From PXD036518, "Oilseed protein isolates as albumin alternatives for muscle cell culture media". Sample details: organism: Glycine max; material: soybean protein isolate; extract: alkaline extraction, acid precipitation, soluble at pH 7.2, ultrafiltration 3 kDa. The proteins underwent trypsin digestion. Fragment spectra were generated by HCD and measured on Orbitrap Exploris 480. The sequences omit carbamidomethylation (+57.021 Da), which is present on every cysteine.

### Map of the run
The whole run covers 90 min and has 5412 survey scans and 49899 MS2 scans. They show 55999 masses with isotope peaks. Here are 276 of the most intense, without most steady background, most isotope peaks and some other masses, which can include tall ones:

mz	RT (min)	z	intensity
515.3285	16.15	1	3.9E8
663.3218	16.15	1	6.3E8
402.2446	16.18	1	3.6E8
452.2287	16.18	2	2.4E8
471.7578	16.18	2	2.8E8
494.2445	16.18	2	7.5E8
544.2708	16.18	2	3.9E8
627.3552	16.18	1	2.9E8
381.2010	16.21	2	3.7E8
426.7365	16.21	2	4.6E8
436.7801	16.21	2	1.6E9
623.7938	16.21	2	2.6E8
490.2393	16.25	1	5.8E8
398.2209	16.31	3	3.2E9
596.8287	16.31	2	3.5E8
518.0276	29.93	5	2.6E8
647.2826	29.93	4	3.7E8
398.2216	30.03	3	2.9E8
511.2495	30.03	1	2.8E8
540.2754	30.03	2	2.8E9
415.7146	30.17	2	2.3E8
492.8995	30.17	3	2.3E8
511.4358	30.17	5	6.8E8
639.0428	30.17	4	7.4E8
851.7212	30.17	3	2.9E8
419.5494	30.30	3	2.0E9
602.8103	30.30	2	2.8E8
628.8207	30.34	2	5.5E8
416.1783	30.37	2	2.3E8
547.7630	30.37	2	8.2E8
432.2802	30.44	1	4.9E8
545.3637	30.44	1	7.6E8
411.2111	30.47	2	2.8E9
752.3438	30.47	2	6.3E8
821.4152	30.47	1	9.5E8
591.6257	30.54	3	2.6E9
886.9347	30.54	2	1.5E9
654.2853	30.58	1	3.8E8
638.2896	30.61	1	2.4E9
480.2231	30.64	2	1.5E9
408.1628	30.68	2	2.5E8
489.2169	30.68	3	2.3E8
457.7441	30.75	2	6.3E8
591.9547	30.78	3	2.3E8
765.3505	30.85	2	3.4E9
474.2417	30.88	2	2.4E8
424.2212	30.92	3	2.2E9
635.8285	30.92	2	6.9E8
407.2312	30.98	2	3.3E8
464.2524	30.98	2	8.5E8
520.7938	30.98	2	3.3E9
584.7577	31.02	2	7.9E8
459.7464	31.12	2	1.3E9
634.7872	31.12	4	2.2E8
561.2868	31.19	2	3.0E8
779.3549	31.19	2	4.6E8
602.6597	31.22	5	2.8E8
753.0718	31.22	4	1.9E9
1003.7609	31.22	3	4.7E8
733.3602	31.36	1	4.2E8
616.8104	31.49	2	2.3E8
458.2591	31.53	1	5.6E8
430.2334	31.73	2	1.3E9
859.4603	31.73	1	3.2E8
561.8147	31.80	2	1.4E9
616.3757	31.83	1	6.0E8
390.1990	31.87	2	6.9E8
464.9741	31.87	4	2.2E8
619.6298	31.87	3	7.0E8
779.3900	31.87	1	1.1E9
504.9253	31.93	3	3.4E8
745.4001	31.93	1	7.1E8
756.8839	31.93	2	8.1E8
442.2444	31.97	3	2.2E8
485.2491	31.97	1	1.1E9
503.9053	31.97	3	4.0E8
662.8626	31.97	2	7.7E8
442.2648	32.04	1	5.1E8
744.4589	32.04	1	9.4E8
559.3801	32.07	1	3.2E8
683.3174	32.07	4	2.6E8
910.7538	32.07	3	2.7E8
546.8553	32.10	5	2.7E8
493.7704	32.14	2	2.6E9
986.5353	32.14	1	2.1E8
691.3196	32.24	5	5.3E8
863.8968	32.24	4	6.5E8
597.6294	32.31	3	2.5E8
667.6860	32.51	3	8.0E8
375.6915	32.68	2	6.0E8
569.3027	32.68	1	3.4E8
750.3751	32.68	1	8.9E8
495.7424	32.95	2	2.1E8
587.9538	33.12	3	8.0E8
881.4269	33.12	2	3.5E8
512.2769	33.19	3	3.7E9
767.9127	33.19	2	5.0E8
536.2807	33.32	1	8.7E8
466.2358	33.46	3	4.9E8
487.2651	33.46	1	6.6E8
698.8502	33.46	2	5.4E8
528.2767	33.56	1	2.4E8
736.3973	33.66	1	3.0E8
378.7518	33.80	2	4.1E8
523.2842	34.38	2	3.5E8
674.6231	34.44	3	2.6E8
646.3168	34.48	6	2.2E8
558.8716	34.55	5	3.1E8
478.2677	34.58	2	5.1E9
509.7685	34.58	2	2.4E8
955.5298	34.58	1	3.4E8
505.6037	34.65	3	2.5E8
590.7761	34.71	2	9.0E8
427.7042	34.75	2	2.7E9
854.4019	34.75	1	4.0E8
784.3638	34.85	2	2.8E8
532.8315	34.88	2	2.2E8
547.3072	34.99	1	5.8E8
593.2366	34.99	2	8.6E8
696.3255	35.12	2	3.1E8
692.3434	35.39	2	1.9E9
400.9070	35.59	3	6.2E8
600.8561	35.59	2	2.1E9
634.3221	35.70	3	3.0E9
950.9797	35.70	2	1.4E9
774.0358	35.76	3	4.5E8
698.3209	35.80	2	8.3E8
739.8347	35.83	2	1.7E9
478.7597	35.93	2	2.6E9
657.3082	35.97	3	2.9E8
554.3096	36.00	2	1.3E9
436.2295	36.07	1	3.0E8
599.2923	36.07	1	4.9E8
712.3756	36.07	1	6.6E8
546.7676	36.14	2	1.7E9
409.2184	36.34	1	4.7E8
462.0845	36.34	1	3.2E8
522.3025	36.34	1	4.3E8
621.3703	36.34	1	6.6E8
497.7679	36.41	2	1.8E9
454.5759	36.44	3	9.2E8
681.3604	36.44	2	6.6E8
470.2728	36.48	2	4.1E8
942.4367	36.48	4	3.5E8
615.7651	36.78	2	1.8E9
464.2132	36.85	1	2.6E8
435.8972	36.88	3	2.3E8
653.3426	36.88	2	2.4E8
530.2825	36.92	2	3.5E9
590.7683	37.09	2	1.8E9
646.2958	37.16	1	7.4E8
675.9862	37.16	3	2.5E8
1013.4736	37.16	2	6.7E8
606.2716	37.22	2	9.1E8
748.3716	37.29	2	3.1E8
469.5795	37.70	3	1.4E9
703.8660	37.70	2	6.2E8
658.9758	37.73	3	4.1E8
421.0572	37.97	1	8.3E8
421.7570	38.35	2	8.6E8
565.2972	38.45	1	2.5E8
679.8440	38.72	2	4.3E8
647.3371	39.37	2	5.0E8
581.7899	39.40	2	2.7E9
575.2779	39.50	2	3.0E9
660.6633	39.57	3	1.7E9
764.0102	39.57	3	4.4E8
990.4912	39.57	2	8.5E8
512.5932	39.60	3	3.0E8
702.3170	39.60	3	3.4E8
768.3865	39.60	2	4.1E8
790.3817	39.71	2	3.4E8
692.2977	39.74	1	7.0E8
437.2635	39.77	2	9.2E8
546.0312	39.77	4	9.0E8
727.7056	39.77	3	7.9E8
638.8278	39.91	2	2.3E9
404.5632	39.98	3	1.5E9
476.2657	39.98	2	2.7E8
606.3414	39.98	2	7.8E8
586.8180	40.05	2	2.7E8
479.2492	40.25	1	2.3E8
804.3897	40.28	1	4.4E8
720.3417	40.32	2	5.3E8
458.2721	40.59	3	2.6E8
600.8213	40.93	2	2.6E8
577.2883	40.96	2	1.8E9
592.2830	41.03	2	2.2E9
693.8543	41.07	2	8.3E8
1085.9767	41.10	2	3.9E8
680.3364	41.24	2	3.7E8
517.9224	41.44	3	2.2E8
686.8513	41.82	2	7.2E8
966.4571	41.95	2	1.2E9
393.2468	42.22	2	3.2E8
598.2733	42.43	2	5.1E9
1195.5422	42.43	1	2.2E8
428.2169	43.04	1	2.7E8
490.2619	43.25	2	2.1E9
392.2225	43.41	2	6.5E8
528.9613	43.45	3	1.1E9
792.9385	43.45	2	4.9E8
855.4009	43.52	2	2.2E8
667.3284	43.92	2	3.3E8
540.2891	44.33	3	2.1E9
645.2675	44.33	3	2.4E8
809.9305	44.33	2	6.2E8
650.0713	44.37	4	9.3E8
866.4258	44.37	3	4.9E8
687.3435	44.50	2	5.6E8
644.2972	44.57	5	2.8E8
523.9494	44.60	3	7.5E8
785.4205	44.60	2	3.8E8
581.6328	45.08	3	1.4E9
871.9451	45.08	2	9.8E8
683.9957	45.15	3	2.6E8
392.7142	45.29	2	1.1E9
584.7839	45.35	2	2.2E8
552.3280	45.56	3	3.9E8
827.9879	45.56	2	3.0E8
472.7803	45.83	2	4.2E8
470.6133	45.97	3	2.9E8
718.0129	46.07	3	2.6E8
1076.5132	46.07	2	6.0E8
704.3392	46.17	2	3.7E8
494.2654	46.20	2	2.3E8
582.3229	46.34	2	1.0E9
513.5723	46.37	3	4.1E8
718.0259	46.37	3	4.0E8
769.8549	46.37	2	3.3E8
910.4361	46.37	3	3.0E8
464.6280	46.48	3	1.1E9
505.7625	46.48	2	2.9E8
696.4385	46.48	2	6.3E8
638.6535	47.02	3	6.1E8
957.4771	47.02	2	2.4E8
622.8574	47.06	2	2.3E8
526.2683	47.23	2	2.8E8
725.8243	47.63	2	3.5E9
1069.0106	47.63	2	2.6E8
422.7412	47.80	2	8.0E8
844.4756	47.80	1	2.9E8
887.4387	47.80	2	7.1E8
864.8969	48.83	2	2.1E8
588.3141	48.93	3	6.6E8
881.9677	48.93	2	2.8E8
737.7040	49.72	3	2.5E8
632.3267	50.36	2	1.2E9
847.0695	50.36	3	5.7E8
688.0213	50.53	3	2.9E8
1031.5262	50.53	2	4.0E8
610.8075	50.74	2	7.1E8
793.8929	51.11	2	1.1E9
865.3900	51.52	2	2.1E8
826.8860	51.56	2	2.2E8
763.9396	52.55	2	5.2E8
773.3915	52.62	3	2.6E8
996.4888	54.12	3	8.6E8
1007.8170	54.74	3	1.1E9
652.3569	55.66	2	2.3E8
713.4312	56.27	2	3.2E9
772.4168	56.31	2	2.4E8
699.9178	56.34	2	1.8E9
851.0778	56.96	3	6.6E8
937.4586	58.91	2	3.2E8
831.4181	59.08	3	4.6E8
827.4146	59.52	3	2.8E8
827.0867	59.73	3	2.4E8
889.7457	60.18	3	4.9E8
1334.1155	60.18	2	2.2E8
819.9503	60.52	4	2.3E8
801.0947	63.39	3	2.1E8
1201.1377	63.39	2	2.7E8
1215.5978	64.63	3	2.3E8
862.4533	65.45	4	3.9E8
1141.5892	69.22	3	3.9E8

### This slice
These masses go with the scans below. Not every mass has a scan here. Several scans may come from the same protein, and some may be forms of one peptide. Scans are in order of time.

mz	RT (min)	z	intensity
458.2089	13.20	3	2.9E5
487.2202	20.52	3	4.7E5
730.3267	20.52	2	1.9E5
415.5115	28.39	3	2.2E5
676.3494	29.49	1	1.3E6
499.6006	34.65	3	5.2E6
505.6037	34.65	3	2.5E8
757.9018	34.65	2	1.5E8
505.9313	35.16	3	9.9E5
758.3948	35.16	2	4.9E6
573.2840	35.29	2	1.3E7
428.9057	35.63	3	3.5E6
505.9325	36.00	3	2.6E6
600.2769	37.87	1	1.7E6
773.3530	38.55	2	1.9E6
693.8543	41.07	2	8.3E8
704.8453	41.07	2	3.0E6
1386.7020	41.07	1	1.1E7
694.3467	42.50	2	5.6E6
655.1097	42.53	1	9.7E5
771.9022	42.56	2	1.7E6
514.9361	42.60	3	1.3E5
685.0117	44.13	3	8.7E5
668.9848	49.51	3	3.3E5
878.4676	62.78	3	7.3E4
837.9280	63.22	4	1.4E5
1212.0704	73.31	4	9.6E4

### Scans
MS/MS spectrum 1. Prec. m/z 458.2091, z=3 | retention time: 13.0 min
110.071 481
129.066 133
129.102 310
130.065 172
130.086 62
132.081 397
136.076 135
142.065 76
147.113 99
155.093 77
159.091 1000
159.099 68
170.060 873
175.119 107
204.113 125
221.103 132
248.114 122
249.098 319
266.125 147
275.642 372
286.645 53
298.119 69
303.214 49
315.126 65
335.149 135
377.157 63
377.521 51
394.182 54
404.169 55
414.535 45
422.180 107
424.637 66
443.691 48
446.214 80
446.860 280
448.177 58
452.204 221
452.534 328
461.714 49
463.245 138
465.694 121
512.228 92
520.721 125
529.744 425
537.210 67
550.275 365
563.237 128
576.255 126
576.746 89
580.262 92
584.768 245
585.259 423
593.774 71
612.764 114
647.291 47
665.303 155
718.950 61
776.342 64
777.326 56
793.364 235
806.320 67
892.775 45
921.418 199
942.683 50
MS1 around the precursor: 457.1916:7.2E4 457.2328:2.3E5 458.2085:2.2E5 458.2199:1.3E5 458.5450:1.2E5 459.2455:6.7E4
Top candidate: WQHQQDSCRK
Match confidence: very high, 99%
Assigned peaks: y1 = 147.113, y2 = 303.214, y3 = 463.245, y4 = 550.275, y4(2+) = 275.642, y5 = 665.303, y6 = 793.364, y7 = 921.418, y8(2+) = 529.744, y9(2+) = 593.774, b3 = 452.204, b4 = 580.262, y1-H2O = 129.102, y1-NH3 = 130.086, y3-NH3 = 446.214, y5-H2O = 647.291, y6-NH3 = 776.342, y9-H2O(2+) = 584.768, y9-NH3(2+) = 585.259, b2-NH3 = 298.119, b4-NH3 = 563.237, b6-NH3 = 806.320, precursor-NH3(3+) = 452.534, int(QH) = 266.125, int(QHQ) = 394.182, int(SCR) = 404.169, H immonium = 110.071, W immonium = 159.091

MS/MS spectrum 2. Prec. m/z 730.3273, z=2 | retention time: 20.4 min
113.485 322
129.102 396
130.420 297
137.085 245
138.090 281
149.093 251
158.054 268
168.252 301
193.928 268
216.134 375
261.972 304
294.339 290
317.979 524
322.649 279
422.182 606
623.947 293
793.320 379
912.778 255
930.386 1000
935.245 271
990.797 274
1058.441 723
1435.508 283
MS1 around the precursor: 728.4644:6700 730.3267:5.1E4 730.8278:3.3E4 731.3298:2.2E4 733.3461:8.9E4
Top candidate: SKWQHQQDSCR
Match confidence: very high, 99%
Assigned peaks: y3 = 422.182, y6 = 793.320, y7 = 930.386, y8 = 1058.441, b2 = 216.134

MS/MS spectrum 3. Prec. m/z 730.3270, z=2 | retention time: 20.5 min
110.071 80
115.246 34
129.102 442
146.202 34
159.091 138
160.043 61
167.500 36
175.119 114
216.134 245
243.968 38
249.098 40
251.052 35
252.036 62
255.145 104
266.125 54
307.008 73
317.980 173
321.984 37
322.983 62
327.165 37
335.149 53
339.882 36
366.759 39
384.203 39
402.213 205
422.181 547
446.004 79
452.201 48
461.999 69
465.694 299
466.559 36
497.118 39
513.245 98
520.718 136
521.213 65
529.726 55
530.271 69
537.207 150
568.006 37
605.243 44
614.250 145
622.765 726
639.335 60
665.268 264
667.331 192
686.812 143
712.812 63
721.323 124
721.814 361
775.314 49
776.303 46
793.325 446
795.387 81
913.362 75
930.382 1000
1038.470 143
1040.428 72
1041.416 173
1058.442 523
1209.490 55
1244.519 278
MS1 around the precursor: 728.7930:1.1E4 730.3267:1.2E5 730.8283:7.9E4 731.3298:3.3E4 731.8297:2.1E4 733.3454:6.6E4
Same precursor as scan 2 and at about the same time. Shared peaks include scan 2's b2, y3, y6, y7 and y8.
Top candidate: SKWQHQQDSCR
Match confidence: very high, 99%
Assigned peaks: y1 = 175.119, y2 = 335.149, y3 = 422.181, y4 = 537.207, y5 = 665.268, y6 = 793.325, y7 = 930.382, y7(2+) = 465.694, y8 = 1058.442, y8(2+) = 529.726, y9 = 1244.519, y9(2+) = 622.765, y10(2+) = 686.812, b2 = 216.134, b3 = 402.213, b4 = 530.271, b5 = 667.331, b6 = 795.387, b8 = 1038.470, y6-H2O = 775.314, y6-NH3 = 776.303, y7-NH3 = 913.362, y8-H2O = 1040.428, y8-NH3 = 1041.416, y8-H2O(2+) = 520.718, y8-NH3(2+) = 521.213, y9-NH3(2+) = 614.250, b3-H2O = 384.203, b4-NH3 = 513.245, a5 = 639.335, precursor-H2O(2+) = 721.323, precursor-NH3(2+) = 721.814, int(QH) = 266.125, int(WQH) = 452.201, H immonium = 110.071, W immonium = 159.091

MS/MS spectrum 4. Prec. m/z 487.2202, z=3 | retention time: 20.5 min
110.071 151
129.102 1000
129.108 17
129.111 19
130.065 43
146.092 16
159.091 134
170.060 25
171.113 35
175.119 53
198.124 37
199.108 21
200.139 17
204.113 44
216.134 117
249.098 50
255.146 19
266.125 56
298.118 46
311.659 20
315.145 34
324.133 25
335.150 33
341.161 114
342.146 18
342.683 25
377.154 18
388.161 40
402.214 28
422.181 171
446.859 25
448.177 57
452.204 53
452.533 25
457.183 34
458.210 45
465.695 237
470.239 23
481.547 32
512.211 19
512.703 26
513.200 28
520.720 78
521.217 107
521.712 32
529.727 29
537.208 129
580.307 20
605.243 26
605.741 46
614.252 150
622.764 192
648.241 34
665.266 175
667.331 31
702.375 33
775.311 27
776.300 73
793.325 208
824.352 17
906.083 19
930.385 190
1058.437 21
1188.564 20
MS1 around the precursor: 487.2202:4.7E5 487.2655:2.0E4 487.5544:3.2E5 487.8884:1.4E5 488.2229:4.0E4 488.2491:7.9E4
The same neutral mass as scan 3, at another charge and at about the same time. The peaks in common include scan 3's y4, y5, y6, y7, y7(2+), y8, y8(2+) and y9(2+).
Top candidate: SKWQHQQDSCR
Match confidence: very high, 99%
Assigned peaks: y1 = 175.119, y2 = 335.150, y3 = 422.181, y4 = 537.208, y5 = 665.266, y6 = 793.325, y7 = 930.385, y7(2+) = 465.695, y8 = 1058.437, y8(2+) = 529.727, y9(2+) = 622.764, y10(3+) = 458.210, b2 = 216.134, b3 = 402.214, b5 = 667.331, y5-NH3 = 648.241, y5-H2O(2+) = 324.133, y6-H2O = 775.311, y6-NH3 = 776.300, y6-H2O(2+) = 388.161, y7-NH3(2+) = 457.183, y8-H2O(2+) = 520.720, y8-NH3(2+) = 521.217, y9-NH3(2+) = 614.252, b2-H2O = 198.124, b2-NH3 = 199.108, precursor-NH3(3+) = 481.547, int(QH) = 266.125, int(WQ) = 315.145, int(WQH) = 452.204, H immonium = 110.071, W immonium = 159.091

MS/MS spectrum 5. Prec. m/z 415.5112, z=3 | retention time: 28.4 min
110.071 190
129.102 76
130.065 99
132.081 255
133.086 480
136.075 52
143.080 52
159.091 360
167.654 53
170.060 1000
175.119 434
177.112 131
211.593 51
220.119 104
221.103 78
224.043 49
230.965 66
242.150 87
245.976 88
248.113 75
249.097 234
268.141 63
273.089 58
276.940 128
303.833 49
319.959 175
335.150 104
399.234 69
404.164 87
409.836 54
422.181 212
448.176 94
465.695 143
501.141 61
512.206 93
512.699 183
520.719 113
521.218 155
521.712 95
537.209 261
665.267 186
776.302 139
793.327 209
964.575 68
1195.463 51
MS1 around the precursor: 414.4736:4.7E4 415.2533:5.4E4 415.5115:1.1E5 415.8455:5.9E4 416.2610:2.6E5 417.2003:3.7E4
Against scan 1, the neutral mass is about 128.09 Da lighter. Shifted by that mass, divided by the ion's charge: scan 1's y2 to 175.119 (y1 here), y3 to 335.150 (y2 here), y4 to 422.181 (y3 here), y4(2+) to 211.593 (y3(2+) here), y5 to 537.209 (y4 here).
Top candidate: WQHQQDSCR
Match confidence: very high, 99%
Assigned peaks: y1 = 175.119, y2 = 335.150, y3 = 422.181, y3(2+) = 211.593, y4 = 537.209, y5 = 665.267, y6 = 793.327, y7(2+) = 465.695, y6-NH3 = 776.302, y8-H2O(2+) = 520.719, precursor-NH3(3+) = 409.836, H immonium = 110.071, W immonium = 159.091

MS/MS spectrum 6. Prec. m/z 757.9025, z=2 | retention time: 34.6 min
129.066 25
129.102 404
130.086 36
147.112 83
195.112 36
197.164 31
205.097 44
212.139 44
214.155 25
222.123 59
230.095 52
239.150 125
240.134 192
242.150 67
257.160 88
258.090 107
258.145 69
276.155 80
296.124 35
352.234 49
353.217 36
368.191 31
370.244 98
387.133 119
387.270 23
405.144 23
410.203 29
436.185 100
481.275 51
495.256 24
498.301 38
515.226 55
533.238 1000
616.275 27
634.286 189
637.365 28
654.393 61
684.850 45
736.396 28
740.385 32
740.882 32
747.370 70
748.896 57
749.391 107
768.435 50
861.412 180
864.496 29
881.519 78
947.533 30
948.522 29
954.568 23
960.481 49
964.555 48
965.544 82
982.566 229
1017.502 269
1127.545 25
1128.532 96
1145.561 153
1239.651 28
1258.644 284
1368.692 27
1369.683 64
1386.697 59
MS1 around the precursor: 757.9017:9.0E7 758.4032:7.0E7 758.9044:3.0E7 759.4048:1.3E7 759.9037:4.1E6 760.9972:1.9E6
Top candidate: KQLQGVNLTPCEK
Match confidence: very high, 99%
Assigned peaks: y1 = 147.112, y2 = 276.155, y3 = 436.185, y4 = 533.238, y5 = 634.286, y6 = 747.370, y7 = 861.412, y8 = 960.481, y9 = 1017.502, y10 = 1145.561, y11 = 1258.644, y12 = 1386.697, b2 = 257.160, b3 = 370.244, b4 = 498.301, b6 = 654.393, b7 = 768.435, b8 = 881.519, b9 = 982.566, b11 = 1239.651, b12 = 1368.692, b12(2+) = 684.850, y1-H2O = 129.102, y1-NH3 = 130.086, y2-H2O = 258.145, y4-H2O = 515.226, y5-H2O = 616.275, y10-H2O = 1127.545, y10-NH3 = 1128.532, y12-NH3 = 1369.683, b2-H2O = 239.150, b2-NH3 = 240.134, b3-H2O = 352.234, b3-NH3 = 353.217, b4-NH3 = 481.275, b6-NH3 = 637.365, b8-NH3 = 864.496, b9-H2O = 964.555, b9-NH3 = 965.544, a9 = 954.568, precursor-H2O(2+) = 748.896, precursor-NH3(2+) = 749.391, int(QL-CO) = 214.155, int(PC-CO) = 230.095, int(QL) = 242.150, int(PC) = 258.090, int(PCE) = 387.133

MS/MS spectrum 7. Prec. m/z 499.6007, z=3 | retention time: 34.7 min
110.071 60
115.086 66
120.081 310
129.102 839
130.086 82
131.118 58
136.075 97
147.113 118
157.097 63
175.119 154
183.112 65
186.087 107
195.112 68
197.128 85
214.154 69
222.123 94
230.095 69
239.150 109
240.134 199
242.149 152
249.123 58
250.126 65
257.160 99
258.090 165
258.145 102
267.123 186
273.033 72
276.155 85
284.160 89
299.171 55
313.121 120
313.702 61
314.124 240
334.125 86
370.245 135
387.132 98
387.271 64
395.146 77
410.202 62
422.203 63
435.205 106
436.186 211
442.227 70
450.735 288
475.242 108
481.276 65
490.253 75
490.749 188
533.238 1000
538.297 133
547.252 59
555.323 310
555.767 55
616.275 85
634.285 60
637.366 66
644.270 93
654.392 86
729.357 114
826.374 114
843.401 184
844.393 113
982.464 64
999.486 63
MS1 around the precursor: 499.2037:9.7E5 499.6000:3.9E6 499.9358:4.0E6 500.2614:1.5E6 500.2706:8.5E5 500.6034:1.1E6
Relative to scan 6, the neutral mass is about 18.01 Da lighter. The peaks in common include scan 6's b2, b3, b6, y1, y2, y3 and y4. Shifted by that mass: scan 6's y5 to 616.275, y6 to 729.357, y7 to 843.401, y9 to 999.486.
Top candidate: KQLQGVNLT[Dehydrated]PCEK
Match confidence: moderate, 80%
Assigned peaks: y1 = 147.113, y2 = 276.155, y3 = 436.186, y4 = 533.238, y4(2+) = 267.123, y5 = 616.275, y6 = 729.357, y7 = 843.401, y7(2+) = 422.203, y9 = 999.486, b2 = 257.160, b3 = 370.245, b5 = 555.323, b6 = 654.392, y1-H2O = 129.102, y1-NH3 = 130.086, y2-H2O = 258.145, y7-NH3 = 826.374, y9-NH3 = 982.464, y10-NH3(2+) = 555.767, b2-H2O = 239.150, b2-NH3 = 240.134, b2-H2O(2+) = 120.081, b4-NH3 = 481.276, b5-NH3 = 538.297, b6-NH3 = 637.366, int(GV) = 157.097, int(QG) = 186.087, int(LT[Dehydrated]) = 197.128, int(QL-CO) = 214.154, int(PC-CO) = 230.095, int(QL) = 242.149, int(PC) = 258.090, int(LQG) = 299.171, int(PCE) = 387.132

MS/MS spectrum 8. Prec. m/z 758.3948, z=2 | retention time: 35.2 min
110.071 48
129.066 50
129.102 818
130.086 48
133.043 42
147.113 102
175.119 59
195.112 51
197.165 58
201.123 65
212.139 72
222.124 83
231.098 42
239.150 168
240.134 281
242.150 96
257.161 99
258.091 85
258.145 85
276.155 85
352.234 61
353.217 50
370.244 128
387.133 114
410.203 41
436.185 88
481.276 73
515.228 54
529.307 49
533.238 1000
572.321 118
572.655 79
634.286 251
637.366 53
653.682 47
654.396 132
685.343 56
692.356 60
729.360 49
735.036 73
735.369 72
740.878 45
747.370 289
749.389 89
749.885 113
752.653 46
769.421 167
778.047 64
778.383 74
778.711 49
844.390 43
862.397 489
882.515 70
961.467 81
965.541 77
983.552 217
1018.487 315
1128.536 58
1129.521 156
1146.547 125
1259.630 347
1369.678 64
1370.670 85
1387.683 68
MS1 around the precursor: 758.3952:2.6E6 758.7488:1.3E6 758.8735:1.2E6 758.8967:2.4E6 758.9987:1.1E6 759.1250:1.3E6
Relative to scan 6, the neutral mass is about 0.98 Da heavier. The peaks in common include scan 6's b3, b6, y1, y2, y3, y4, y5 and y6. Moved by the same mass, divided by the ion's charge: scan 6's b7 to 769.421, b9 to 983.552, b12 to 1369.678, b12(2+) to 685.343, y7 to 862.397.
Top candidate: KQLQGVN[Deamidated]LTPCEK
Match confidence: very high, 99%
Assigned peaks: y1 = 147.113, y2 = 276.155, y3 = 436.185, y4 = 533.238, y5 = 634.286, y6 = 747.370, y7 = 862.397, y8 = 961.467, y9 = 1018.487, y10 = 1146.547, y11 = 1259.630, y12 = 1387.683, b2 = 257.161, b3 = 370.244, b6 = 654.396, b7 = 769.421, b9 = 983.552, b12 = 1369.678, b12(2+) = 685.343, y1-H2O = 129.102, y1-NH3 = 130.086, y2-H2O = 258.145, y4-H2O = 515.228, y6-H2O = 729.360, y7-H2O = 844.390, y10-H2O = 1128.536, y10-NH3 = 1129.521, y12-NH3 = 1370.670, b2-H2O = 239.150, b2-NH3 = 240.134, b3-H2O = 352.234, b3-NH3 = 353.217, b4-NH3 = 481.276, b6-NH3 = 637.366, b9-H2O = 965.541, precursor-H2O(2+) = 749.389, precursor-NH3(2+) = 749.885, int(QL) = 242.150, int(PC) = 258.091, int(PCE) = 387.133, C(cam) immonium = 133.043

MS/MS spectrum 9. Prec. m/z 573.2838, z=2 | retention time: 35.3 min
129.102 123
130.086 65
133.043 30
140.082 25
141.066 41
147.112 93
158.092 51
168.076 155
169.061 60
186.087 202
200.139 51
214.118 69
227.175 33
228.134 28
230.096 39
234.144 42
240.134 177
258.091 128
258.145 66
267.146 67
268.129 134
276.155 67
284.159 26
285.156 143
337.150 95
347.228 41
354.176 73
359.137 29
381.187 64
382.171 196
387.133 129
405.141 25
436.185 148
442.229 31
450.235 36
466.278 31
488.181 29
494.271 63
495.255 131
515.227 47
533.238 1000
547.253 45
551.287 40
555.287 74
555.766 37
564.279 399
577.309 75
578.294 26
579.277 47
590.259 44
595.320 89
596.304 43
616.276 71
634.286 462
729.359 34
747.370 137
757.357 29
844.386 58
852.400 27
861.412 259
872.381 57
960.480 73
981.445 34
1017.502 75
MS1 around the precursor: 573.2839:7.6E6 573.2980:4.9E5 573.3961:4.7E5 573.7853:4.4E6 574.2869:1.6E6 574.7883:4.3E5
Against scan 6, this peptide measures about 369.24 Da lighter. Shared peaks include that scan's y2, y3, y4, y5, y6, y7, y8 and y9. Moved by the same mass: scan 6's b6 to 285.156 (b3 here).
Top candidate: QGVNLTPCEK
Match confidence: very high, 99%
Assigned peaks: y1 = 147.112, y2 = 276.155, y3 = 436.185, y4 = 533.238, y5 = 634.286, y6 = 747.370, y7 = 861.412, y8 = 960.480, y9 = 1017.502, b2 = 186.087, b3 = 285.156, y1-H2O = 129.102, y1-NH3 = 130.086, y2-H2O = 258.145, y4-H2O = 515.227, y5-H2O = 616.276, y6-H2O = 729.359, y7-NH3 = 844.386, b2-H2O = 168.076, b2-NH3 = 169.061, b3-H2O = 267.146, b3-NH3 = 268.129, b4-H2O = 381.187, b4-NH3 = 382.171, b5-H2O = 494.271, b5-NH3 = 495.255, b6-H2O = 595.320, b6-NH3 = 596.304, b8-H2O = 852.400, b9-H2O = 981.445, a2 = 158.092, precursor-H2O(2+) = 564.279, int(NL-CO) = 200.139, int(VN) = 214.118, int(NL) = 228.134, int(PC-CO) = 230.096, int(PC) = 258.091, int(TPC) = 359.137, int(PCE) = 387.133, int(TPCE) = 488.181, C(cam) immonium = 133.043

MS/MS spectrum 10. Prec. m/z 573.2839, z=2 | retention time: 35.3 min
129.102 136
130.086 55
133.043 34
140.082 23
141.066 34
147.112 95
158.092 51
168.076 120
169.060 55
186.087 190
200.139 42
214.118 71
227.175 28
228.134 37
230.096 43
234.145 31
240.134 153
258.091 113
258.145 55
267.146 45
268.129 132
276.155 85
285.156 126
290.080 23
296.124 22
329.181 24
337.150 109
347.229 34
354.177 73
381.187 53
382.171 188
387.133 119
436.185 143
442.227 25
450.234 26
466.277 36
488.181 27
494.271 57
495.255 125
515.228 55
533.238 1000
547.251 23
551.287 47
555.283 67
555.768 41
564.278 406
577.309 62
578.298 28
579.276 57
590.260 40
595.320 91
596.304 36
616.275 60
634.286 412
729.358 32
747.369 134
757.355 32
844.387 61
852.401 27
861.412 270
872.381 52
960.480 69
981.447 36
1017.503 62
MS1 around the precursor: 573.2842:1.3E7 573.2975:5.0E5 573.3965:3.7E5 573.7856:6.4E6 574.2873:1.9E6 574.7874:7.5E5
Same precursor as scan 9 and at about the same time. Recurring here: that scan's y2, y3, y4, y5, y6, y7, y8 and y9.
Top candidate: QGVNLTPCEK
Match confidence: very high, 99%
Assigned peaks: y1 = 147.112, y2 = 276.155, y3 = 436.185, y4 = 533.238, y5 = 634.286, y6 = 747.369, y7 = 861.412, y8 = 960.480, y9 = 1017.503, b2 = 186.087, b3 = 285.156, y1-H2O = 129.102, y1-NH3 = 130.086, y2-H2O = 258.145, y4-H2O = 515.228, y5-H2O = 616.275, y6-H2O = 729.358, y7-NH3 = 844.387, b2-H2O = 168.076, b2-NH3 = 169.060, b3-H2O = 267.146, b3-NH3 = 268.129, b4-H2O = 381.187, b4-NH3 = 382.171, b5-H2O = 494.271, b5-NH3 = 495.255, b6-H2O = 595.320, b6-NH3 = 596.304, b8-H2O = 852.401, b9-H2O = 981.447, a2 = 158.092, precursor-H2O(2+) = 564.278, int(NL-CO) = 200.139, int(VN) = 214.118, int(NL) = 228.134, int(PC-CO) = 230.096, int(PC) = 258.091, int(CE) = 290.080, int(NLT) = 329.181, int(PCE) = 387.133, int(TPCE) = 488.181, C(cam) immonium = 133.043

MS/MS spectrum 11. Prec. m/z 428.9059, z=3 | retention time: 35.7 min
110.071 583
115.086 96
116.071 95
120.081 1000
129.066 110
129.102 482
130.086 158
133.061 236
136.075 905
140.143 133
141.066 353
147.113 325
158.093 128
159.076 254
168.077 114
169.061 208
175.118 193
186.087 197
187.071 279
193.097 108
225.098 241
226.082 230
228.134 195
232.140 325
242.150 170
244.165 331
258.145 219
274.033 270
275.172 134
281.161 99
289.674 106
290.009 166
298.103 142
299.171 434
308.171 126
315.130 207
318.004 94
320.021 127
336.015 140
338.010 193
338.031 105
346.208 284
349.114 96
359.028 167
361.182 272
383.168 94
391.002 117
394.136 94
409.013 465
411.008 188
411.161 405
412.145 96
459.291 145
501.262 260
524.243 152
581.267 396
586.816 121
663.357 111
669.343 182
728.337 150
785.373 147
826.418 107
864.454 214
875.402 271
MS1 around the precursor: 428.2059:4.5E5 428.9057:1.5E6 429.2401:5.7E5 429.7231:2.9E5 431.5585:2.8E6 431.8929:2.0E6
Top candidate: LGLHNAGYLAQK
Match confidence: very high, 99%
Assigned peaks: y1 = 147.113, y2 = 275.172, y3 = 346.208, y4 = 459.291, y8 = 864.454, y9(2+) = 501.262, b7 = 663.357, b8 = 826.418, y1-H2O = 129.102, y1-NH3 = 130.086, y2-NH3 = 258.145, int(GLH) = 308.171, H immonium = 110.071, Y immonium = 136.075

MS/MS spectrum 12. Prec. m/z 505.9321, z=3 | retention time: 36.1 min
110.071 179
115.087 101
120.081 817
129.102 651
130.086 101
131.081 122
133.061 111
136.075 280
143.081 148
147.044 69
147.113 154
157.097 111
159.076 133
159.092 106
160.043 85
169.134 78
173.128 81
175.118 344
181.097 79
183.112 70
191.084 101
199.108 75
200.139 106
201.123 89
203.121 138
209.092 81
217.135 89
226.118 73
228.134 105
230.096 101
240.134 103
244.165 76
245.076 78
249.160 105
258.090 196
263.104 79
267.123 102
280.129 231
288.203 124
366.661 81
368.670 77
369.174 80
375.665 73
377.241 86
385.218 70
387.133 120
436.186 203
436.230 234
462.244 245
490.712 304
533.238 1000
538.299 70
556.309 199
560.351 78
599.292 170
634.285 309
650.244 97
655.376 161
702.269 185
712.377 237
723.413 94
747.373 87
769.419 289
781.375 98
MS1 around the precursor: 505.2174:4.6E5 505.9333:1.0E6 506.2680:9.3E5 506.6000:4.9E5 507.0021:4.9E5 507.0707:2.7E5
Same neutral mass as scan 8, in a different charge state. A modification may sit on another residue here, which would move the fragments between the two sites. Recurring here: scan 8's b7, y1, y3, y4, y5 and y6.
Top candidate: KQLQ[Deamidated]GVNLTPCEK
Match confidence: moderate, 70%
Not ruled out: KQ[Deamidated]LQGVNLTPCEK (very low, 25%)
Assigned peaks under the best match: y1 = 147.113, y3 = 436.186, y4 = 533.238, y4(2+) = 267.123, y5 = 634.285, y6 = 747.373, b5 = 556.309, b6 = 655.376, b7 = 769.419, y1-H2O = 129.102, y1-NH3 = 130.086, b2-NH3 = 240.134, b2-H2O(2+) = 120.081, b5-H2O = 538.299, int(PCE) = 387.133

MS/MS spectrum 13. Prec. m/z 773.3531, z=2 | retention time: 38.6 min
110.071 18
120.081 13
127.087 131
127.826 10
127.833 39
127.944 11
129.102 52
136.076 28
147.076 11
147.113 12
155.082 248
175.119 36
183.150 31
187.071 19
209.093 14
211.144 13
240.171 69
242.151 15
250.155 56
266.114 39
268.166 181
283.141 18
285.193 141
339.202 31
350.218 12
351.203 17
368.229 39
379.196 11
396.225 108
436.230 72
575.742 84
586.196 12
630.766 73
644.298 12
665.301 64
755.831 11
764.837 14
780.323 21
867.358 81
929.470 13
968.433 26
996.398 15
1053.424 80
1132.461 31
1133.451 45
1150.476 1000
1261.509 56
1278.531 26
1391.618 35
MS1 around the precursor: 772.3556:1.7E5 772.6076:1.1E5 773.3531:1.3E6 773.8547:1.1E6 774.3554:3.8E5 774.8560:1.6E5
Top candidate: GPLQPGESDNDNFR
Match confidence: high, 90%
Assigned peaks: y1 = 175.119, y3 = 436.230, y5 = 665.301, y6 = 780.323, y7 = 867.358, y8 = 996.398, y9 = 1053.424, y10 = 1150.476, y10(2+) = 575.742, y11 = 1278.531, y12 = 1391.618, b2 = 155.082, b3 = 268.166, b4 = 396.225, y10-H2O = 1132.461, y10-NH3 = 1133.451, y11-NH3 = 1261.509, y11-H2O(2+) = 630.766, b3-H2O = 250.155, b4-NH3 = 379.196, a2 = 127.087, a3 = 240.171, a4 = 368.229, precursor-NH3(2+) = 764.837, int(PL-CO) = 183.150, int(GE) = 187.071, int(PL) = 211.144, int(LQ) = 242.151, int(QPG) = 283.141, int(PLQ) = 339.202, F immonium = 120.081

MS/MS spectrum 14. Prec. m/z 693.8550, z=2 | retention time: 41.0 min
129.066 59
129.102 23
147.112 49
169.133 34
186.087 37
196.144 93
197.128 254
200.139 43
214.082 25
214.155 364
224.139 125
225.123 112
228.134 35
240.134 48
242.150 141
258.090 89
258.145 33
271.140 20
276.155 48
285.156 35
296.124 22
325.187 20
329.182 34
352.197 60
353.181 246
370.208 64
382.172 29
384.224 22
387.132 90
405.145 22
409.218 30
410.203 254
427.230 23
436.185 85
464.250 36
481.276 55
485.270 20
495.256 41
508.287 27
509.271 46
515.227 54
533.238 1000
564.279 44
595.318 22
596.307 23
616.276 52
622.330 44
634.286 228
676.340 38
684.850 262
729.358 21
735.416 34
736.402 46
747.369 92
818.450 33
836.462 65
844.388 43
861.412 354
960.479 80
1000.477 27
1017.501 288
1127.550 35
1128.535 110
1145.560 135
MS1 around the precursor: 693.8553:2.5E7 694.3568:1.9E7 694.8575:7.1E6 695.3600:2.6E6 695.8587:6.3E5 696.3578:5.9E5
Relative to scan 6, the neutral mass is about 128.10 Da lighter. Recurring here: that scan's y3, y4, y5, y6, y7, y8, y9 and y10. Shifted by that mass: scan 6's b3 to 242.150 (b2 here), b4 to 370.208 (b3 here).
Top candidate: QLQGVNLTPCEK
Match confidence: very high, 99%
Assigned peaks: y1 = 147.112, y2 = 276.155, y3 = 436.185, y4 = 533.238, y5 = 634.286, y6 = 747.369, y7 = 861.412, y8 = 960.479, y9 = 1017.501, y10 = 1145.560, b2 = 242.150, b3 = 370.208, b4 = 427.230, y1-H2O = 129.102, y2-H2O = 258.145, y4-H2O = 515.227, y5-H2O = 616.276, y6-H2O = 729.358, y7-NH3 = 844.388, y9-NH3 = 1000.477, y10-H2O = 1127.550, y10-NH3 = 1128.535, y10-H2O(2+) = 564.279, b2-H2O = 224.139, b2-NH3 = 225.123, b3-H2O = 352.197, b3-NH3 = 353.181, b4-H2O = 409.218, b4-NH3 = 410.203, b5-H2O = 508.287, b5-NH3 = 509.271, b6-H2O = 622.330, b7-H2O = 735.416, b7-NH3 = 736.402, b8-H2O = 836.462, a2 = 214.155, precursor-H2O(2+) = 684.850, int(QG) = 186.087, int(NL-CO) = 200.139, int(NL) = 228.134, int(PC) = 258.090, int(GVN) = 271.140, int(QGV) = 285.156, int(NLT) = 329.182, int(GVNL) = 384.224, int(PCE) = 387.132

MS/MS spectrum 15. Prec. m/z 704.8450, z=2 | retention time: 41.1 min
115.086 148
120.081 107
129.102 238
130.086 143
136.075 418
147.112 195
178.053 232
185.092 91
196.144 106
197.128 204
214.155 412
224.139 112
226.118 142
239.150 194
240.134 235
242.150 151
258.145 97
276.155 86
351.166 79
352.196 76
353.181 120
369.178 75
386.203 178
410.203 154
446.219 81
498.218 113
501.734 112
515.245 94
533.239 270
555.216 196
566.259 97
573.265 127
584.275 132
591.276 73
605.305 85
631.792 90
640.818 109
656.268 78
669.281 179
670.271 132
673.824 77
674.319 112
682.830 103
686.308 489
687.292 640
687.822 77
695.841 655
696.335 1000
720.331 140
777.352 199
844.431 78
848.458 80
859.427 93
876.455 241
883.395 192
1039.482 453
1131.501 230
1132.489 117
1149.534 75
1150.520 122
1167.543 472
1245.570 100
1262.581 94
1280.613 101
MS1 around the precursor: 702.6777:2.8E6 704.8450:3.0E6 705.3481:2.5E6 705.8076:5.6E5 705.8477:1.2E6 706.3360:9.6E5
Top candidate: unidentified

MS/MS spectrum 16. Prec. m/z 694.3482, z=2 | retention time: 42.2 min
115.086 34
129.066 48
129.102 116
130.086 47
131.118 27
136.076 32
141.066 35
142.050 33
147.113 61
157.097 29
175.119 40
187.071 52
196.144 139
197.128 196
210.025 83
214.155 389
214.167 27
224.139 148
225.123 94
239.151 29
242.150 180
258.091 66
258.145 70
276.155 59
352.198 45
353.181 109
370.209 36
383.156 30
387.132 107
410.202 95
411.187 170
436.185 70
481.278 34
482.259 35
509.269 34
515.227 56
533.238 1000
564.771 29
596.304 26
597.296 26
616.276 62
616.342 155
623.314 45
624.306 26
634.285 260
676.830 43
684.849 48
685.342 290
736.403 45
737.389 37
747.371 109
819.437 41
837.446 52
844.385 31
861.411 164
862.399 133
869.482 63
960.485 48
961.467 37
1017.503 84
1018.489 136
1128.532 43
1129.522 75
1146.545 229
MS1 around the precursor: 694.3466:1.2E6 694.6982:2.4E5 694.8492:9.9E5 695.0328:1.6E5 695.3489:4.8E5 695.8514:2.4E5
Relative to scan 14, this peptide measures about 0.99 Da heavier. Recurring here: scan 14's b2, b3, y1, y2, y3, y4, y5 and y6. Shifted by that mass: scan 14's y7 to 862.399, y8 to 961.467, y9 to 1018.489, y10 to 1146.545.
Top candidate: QLQGVN[Deamidated]LTPCEK
Match confidence: low, 55%
Assigned peaks: y1 = 147.113, y2 = 276.155, y3 = 436.185, y4 = 533.238, y5 = 634.285, y6 = 747.371, y7 = 862.399, y8 = 961.467, y9 = 1018.489, y10 = 1146.545, b2 = 242.150, b3 = 370.209, y1-H2O = 129.102, y1-NH3 = 130.086, y2-H2O = 258.145, y4-H2O = 515.227, y5-H2O = 616.276, y7-H2O = 844.385, y10-H2O = 1128.532, y10-NH3 = 1129.522, y10-H2O(2+) = 564.771, b2-H2O = 224.139, b2-NH3 = 225.123, b3-H2O = 352.198, b3-NH3 = 353.181, b4-NH3 = 410.202, b5-NH3 = 509.269, b6-H2O = 623.314, b6-NH3 = 624.306, b7-H2O = 736.403, b7-NH3 = 737.389, b8-H2O = 837.446, a2 = 214.155, precursor-H2O(2+) = 685.342, int(GV) = 157.097, int(PC) = 258.091, int(PCE) = 387.132

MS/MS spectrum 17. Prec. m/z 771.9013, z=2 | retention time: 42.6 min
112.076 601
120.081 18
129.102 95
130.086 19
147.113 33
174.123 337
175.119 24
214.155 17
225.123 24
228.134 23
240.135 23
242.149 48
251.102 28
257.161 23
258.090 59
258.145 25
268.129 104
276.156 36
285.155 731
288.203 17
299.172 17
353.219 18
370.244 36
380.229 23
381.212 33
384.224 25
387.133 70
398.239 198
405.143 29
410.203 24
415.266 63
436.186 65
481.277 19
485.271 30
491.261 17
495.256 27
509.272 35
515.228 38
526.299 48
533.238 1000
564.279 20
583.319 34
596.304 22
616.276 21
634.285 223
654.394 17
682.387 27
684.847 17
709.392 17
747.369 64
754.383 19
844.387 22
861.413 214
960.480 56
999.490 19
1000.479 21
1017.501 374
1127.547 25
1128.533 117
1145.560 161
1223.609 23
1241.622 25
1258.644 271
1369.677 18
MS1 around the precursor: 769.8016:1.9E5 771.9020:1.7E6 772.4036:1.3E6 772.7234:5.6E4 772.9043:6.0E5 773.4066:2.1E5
Compared with scan 6, this peptide measures about 28.00 Da heavier. The peaks in common include that scan's y4, y5, y6, y7, y8, y9, y10 and y11. Moved by the same mass: scan 6's b2 to 285.155, b3 to 398.239, b4 to 526.299, b6 to 682.387.
Top candidate: K[Formyl]QLQGVNLTPCEK
Match confidence: high, 90%
Assigned peaks: y1 = 147.113, y2 = 276.156, y3 = 436.186, y4 = 533.238, y5 = 634.285, y6 = 747.369, y7 = 861.413, y8 = 960.480, y9 = 1017.501, y10 = 1145.560, y11 = 1258.644, b2 = 285.155, b3 = 398.239, b4 = 526.299, b5 = 583.319, b6 = 682.387, y1-NH3 = 130.086, y2-H2O = 258.145, y4-H2O = 515.228, y5-H2O = 616.276, y7-NH3 = 844.387, y9-H2O = 999.490, y9-NH3 = 1000.479, y10-H2O = 1127.547, y10-NH3 = 1128.533, y10-H2O(2+) = 564.279, y11-NH3 = 1241.622, y12-NH3 = 1369.677, y12-H2O(2+) = 684.847, b2-NH3 = 268.129, b3-H2O = 380.229, b3-NH3 = 381.212, b4-NH3 = 509.272, a1 = 129.102, a2 = 257.161, a3 = 370.244, a6 = 654.394, int(QL-CO) = 214.155, int(NL) = 228.134, int(QL) = 242.149, int(PC) = 258.090, int(LQG) = 299.172, int(GVNL) = 384.224, int(PCE) = 387.133

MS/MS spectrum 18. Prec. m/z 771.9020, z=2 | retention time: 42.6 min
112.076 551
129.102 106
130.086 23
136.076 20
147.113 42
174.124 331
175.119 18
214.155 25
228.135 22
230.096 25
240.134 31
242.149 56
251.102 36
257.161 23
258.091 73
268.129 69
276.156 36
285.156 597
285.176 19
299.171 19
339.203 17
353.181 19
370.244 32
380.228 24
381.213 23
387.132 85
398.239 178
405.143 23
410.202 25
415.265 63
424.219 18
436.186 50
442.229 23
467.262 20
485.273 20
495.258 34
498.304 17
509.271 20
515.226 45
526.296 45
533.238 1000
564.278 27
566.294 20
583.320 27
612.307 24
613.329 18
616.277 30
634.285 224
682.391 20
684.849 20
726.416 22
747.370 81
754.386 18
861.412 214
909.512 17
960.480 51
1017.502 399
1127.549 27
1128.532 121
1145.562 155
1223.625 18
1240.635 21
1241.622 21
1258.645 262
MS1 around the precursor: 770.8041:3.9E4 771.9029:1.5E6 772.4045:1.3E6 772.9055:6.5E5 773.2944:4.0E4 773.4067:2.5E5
The same precursor as scan 17 and at about the same time. Shared peaks include that scan's y4, y5, y6, y7, y8, y9, y10 and y11.
Top candidate: K[Formyl]QLQGVNLTPCEK
Match confidence: high, 90%
Assigned peaks: y1 = 147.113, y2 = 276.156, y3 = 436.186, y4 = 533.238, y5 = 634.285, y6 = 747.370, y7 = 861.412, y8 = 960.480, y9 = 1017.502, y10 = 1145.562, y11 = 1258.645, b2 = 285.156, b3 = 398.239, b4 = 526.296, b5 = 583.320, b6 = 682.391, b8 = 909.512, y1-NH3 = 130.086, y4-H2O = 515.226, y5-H2O = 616.277, y10-H2O = 1127.549, y10-NH3 = 1128.532, y10-H2O(2+) = 564.278, y11-H2O = 1240.635, y11-NH3 = 1241.622, y12-H2O(2+) = 684.849, b2-NH3 = 268.129, b3-H2O = 380.228, b3-NH3 = 381.213, b4-NH3 = 509.271, b5-NH3 = 566.294, a1 = 129.102, a2 = 257.161, a3 = 370.244, a4 = 498.304, int(QL-CO) = 214.155, int(NL) = 228.135, int(PC-CO) = 230.096, int(QL) = 242.149, int(PC) = 258.091, int(LQG) = 299.171, int(PCE) = 387.132

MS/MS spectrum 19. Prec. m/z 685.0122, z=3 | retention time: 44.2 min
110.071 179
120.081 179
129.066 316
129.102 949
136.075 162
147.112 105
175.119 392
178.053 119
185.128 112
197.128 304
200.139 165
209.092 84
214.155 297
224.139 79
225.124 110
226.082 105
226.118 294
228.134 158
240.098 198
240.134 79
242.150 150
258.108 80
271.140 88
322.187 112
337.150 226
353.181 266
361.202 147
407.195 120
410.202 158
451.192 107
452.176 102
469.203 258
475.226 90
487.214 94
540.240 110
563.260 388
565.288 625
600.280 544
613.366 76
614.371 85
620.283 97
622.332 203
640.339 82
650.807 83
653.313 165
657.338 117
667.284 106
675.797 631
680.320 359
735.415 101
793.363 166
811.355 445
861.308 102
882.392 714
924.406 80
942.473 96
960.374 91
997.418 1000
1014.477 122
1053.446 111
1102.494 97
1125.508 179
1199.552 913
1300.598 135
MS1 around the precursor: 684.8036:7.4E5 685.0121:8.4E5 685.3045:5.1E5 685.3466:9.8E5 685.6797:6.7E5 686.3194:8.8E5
Relative to scan 14, this peptide measures about 666.32 Da heavier. The peaks in common include that scan's b2 and y1. Moved by the same mass: that scan's y2 to 942.473 (y7 here), y3 to 1102.494 (y8 here), y4 to 1199.552 (y9 here), y5 to 1300.598 (y10 here).
Top candidate: QLQGVNLTPCEK[Formyl]HIMEK
Match confidence: high, 90%
Assigned peaks: y1 = 147.112, y3 = 407.195, y5 = 657.338, y7 = 942.473, y8 = 1102.494, y9 = 1199.552, y9(2+) = 600.280, y10 = 1300.598, y10(2+) = 650.807, b2 = 242.150, b6 = 640.339, y1-H2O = 129.102, b2-H2O = 224.139, b2-NH3 = 225.124, b3-NH3 = 353.181, b4-NH3 = 410.202, b6-H2O = 622.332, b7-H2O = 735.415, a2 = 214.155, int(GVN) = 271.140, int(PCEK[Formyl]HI) = 793.363, H immonium = 110.071

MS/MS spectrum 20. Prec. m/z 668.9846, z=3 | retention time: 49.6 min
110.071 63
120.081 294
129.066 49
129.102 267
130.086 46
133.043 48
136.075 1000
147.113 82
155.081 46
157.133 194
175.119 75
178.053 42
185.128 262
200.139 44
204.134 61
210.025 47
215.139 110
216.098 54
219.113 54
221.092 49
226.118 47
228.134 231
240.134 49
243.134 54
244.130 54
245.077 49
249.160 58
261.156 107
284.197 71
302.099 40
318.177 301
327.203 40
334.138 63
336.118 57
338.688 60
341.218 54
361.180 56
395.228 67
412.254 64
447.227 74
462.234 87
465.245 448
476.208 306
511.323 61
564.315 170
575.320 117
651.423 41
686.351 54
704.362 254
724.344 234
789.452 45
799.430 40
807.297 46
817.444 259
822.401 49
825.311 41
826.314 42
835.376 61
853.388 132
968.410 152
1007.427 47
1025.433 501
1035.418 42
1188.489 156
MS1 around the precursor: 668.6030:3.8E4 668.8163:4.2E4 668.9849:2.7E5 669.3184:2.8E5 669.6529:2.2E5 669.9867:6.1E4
Top candidate: IEKDFALYGDECVFGGGK
Match confidence: very high, 99%
Assigned peaks: y1 = 147.113, y2 = 204.134, y3 = 261.156, y4 = 318.177, y5 = 465.245, y6 = 564.315, y7 = 724.344, y8 = 853.388, y9 = 968.410, y10 = 1025.433, y11 = 1188.489, b2 = 243.134, b6 = 704.362, b7 = 817.444, y1-H2O = 129.102, y1-NH3 = 130.086, y3-NH3 = 244.130, y8-H2O = 835.376, y10-H2O = 1007.427, b6-H2O = 686.351, b7-H2O = 799.430, a2 = 215.139, a7 = 789.452, int(AL-CO) = 157.133, int(AL) = 185.128, int(FA) = 219.113, int(YG) = 221.092, int(DE) = 245.077, int(GDE) = 302.099, int(DFA) = 334.138, int(YGD) = 336.118, int(DFAL) = 447.227, int(KDFA) = 462.234, F immonium = 120.081, C(cam) immonium = 133.043, Y immonium = 136.075

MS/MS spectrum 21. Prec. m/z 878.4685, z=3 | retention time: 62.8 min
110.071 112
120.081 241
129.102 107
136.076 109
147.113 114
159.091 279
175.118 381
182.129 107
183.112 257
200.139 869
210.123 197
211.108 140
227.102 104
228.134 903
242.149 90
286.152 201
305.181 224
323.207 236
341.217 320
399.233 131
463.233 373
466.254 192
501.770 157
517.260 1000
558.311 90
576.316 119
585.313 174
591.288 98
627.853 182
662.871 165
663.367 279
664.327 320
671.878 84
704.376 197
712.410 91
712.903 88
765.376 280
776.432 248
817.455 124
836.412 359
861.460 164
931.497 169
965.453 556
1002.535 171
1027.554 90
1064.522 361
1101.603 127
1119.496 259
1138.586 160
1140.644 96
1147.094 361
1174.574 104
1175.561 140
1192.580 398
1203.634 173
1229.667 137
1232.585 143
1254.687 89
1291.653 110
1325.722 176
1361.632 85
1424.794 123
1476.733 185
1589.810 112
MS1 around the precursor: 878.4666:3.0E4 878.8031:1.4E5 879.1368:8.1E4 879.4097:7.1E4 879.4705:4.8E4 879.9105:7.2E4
Top candidate: QVLPEVQHLLNAVQVEATFPDGTK
Match confidence: very high, 99%
Assigned peaks: y1 = 147.113, y3 = 305.181, y5 = 517.260, y6 = 664.327, y7 = 765.376, y8 = 836.412, y9 = 965.453, y10 = 1064.522, y11 = 1192.580, y12 = 1291.653, y14 = 1476.733, y15 = 1589.810, y21(2+) = 1147.094, y22(2+) = 1203.634, b2 = 228.134, b3 = 341.217, b8 = 931.497, b8(2+) = 466.254, b12(2+) = 671.878, y1-H2O = 129.102, y11-H2O = 1174.574, y11-NH3 = 1175.561, y21-NH3(2+) = 1138.586, b2-H2O = 210.123, b2-NH3 = 211.108, b3-H2O = 323.207, b7-H2O = 776.432, b9-NH3 = 1027.554, b10-NH3 = 1140.644, b11-NH3 = 1254.687, b12-NH3 = 1325.722, b12-H2O(2+) = 662.871, b12-NH3(2+) = 663.367, b13-NH3 = 1424.794, b13-H2O(2+) = 712.410, b13-NH3(2+) = 712.903, a2 = 200.139, int(PE) = 227.102, int(PEVQH) = 591.288, int(PEVQHL) = 704.376, H immonium = 110.071, F immonium = 120.081

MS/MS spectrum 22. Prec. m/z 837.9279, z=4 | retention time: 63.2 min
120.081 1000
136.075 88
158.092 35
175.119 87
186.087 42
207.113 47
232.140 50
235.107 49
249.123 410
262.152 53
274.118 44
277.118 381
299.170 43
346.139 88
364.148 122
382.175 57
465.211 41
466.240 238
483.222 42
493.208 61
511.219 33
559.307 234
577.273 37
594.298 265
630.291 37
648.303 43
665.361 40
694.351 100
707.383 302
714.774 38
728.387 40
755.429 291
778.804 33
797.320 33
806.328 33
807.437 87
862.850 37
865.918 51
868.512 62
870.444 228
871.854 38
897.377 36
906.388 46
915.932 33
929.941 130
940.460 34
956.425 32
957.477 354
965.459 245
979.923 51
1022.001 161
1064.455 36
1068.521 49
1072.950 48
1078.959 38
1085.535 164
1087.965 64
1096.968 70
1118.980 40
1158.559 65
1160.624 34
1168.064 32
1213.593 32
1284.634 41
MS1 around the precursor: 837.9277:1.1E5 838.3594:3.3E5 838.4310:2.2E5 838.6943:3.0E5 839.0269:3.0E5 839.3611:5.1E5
Top candidate: LVTVHDPISCEHGDLGQALFGSFLPVPSLDK
Match confidence: high, 90%
Assigned peaks: y5 = 559.307, y7 = 755.429, y8 = 868.512, b6 = 665.361, b16(2+) = 865.918, b17(2+) = 929.941, b18(2+) = 965.459, b19(2+) = 1022.001, b22-H2O(2+) = 1158.559, int(LGQ) = 299.170, F immonium = 120.081

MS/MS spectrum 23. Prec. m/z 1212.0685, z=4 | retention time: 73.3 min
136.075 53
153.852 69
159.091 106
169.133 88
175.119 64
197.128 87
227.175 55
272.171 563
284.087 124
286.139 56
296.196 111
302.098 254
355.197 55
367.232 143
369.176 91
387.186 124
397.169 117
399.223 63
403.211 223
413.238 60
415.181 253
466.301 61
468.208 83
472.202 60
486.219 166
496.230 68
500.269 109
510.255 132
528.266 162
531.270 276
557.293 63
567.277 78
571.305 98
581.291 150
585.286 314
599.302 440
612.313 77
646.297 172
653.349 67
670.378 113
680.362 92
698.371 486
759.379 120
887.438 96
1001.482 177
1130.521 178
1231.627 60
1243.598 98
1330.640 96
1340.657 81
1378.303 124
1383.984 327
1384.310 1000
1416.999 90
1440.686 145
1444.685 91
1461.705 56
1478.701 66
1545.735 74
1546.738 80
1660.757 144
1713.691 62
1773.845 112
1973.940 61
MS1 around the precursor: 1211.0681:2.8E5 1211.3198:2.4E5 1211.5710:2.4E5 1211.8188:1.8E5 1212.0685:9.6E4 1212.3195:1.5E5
Top candidate: none found

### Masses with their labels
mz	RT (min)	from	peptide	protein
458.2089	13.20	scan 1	WQHQQDSCRK	2S seed storage albumin protein (P19594)
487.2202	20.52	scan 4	SKWQHQQDSCR	2S seed storage albumin protein (P19594)
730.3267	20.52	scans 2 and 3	SKWQHQQDSCR	2S seed storage albumin protein (P19594)
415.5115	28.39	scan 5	WQHQQDSCR	2S seed storage albumin protein (P19594)
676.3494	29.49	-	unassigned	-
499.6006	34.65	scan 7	KQLQGVNLT[Dehydrated]PCEK (uncertain)	2S seed storage albumin protein (P19594), if the peptide is right
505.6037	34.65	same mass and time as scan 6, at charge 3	KQLQGVNLTPCEK	2S seed storage albumin protein (P19594)
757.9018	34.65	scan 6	KQLQGVNLTPCEK	2S seed storage albumin protein (P19594)
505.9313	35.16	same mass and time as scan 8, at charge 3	KQLQGVN[Deamidated]LTPCEK	2S seed storage albumin protein (P19594)
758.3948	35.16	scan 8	KQLQGVN[Deamidated]LTPCEK	2S seed storage albumin protein (P19594)
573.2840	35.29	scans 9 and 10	QGVNLTPCEK	2S seed storage albumin protein (P19594)
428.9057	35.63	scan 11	LGLHNAGYLAQK	EU4
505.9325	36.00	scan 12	KQLQ[Deamidated]GVNLTPCEK (site uncertain)	2S seed storage albumin protein (P19594)
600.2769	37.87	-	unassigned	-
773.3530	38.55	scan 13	GPLQPGESDNDNFR	EU4
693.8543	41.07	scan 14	QLQGVNLTPCEK	2S seed storage albumin protein (P19594)
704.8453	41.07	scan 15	unassigned	-
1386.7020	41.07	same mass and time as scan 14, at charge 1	QLQGVNLTPCEK	2S seed storage albumin protein (P19594)
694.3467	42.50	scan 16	QLQGVN[Deamidated]LTPCEK (uncertain)	2S seed storage albumin protein (P19594), if the peptide is right
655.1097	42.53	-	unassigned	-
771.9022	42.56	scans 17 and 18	K[Formyl]QLQGVNLTPCEK	2S seed storage albumin protein (P19594)
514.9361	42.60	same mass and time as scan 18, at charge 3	K[Formyl]QLQGVNLTPCEK	2S seed storage albumin protein (P19594)
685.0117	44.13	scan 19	QLQGVNLTPCEK[Formyl]HIMEK	2S seed storage albumin protein (P19594)
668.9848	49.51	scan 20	IEKDFALYGDECVFGGGK	EU4
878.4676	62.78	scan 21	QVLPEVQHLLNAVQVEATFPDGTK	EU4
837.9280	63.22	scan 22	LVTVHDPISCEHGDLGQALFGSFLPVPSLDK	EU4
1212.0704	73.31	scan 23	unassigned	-

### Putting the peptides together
- Scans 1, 2, 3, 4, 5, 6, 8, 9, 10, 12, 14, 17, 18 and 19: 7 peptides of 2S seed storage albumin protein (P19594). These scans cover residues 22-50 of its 158 residues. Scans 7 and 16 may belong here too.
- Scans 11, 13, 20, 21 and 22: 5 peptides of Urease (EU4, I1K3K3). These scans cover residues 11-22, 69-123, 301-318 and 658-671 of its 839 residues.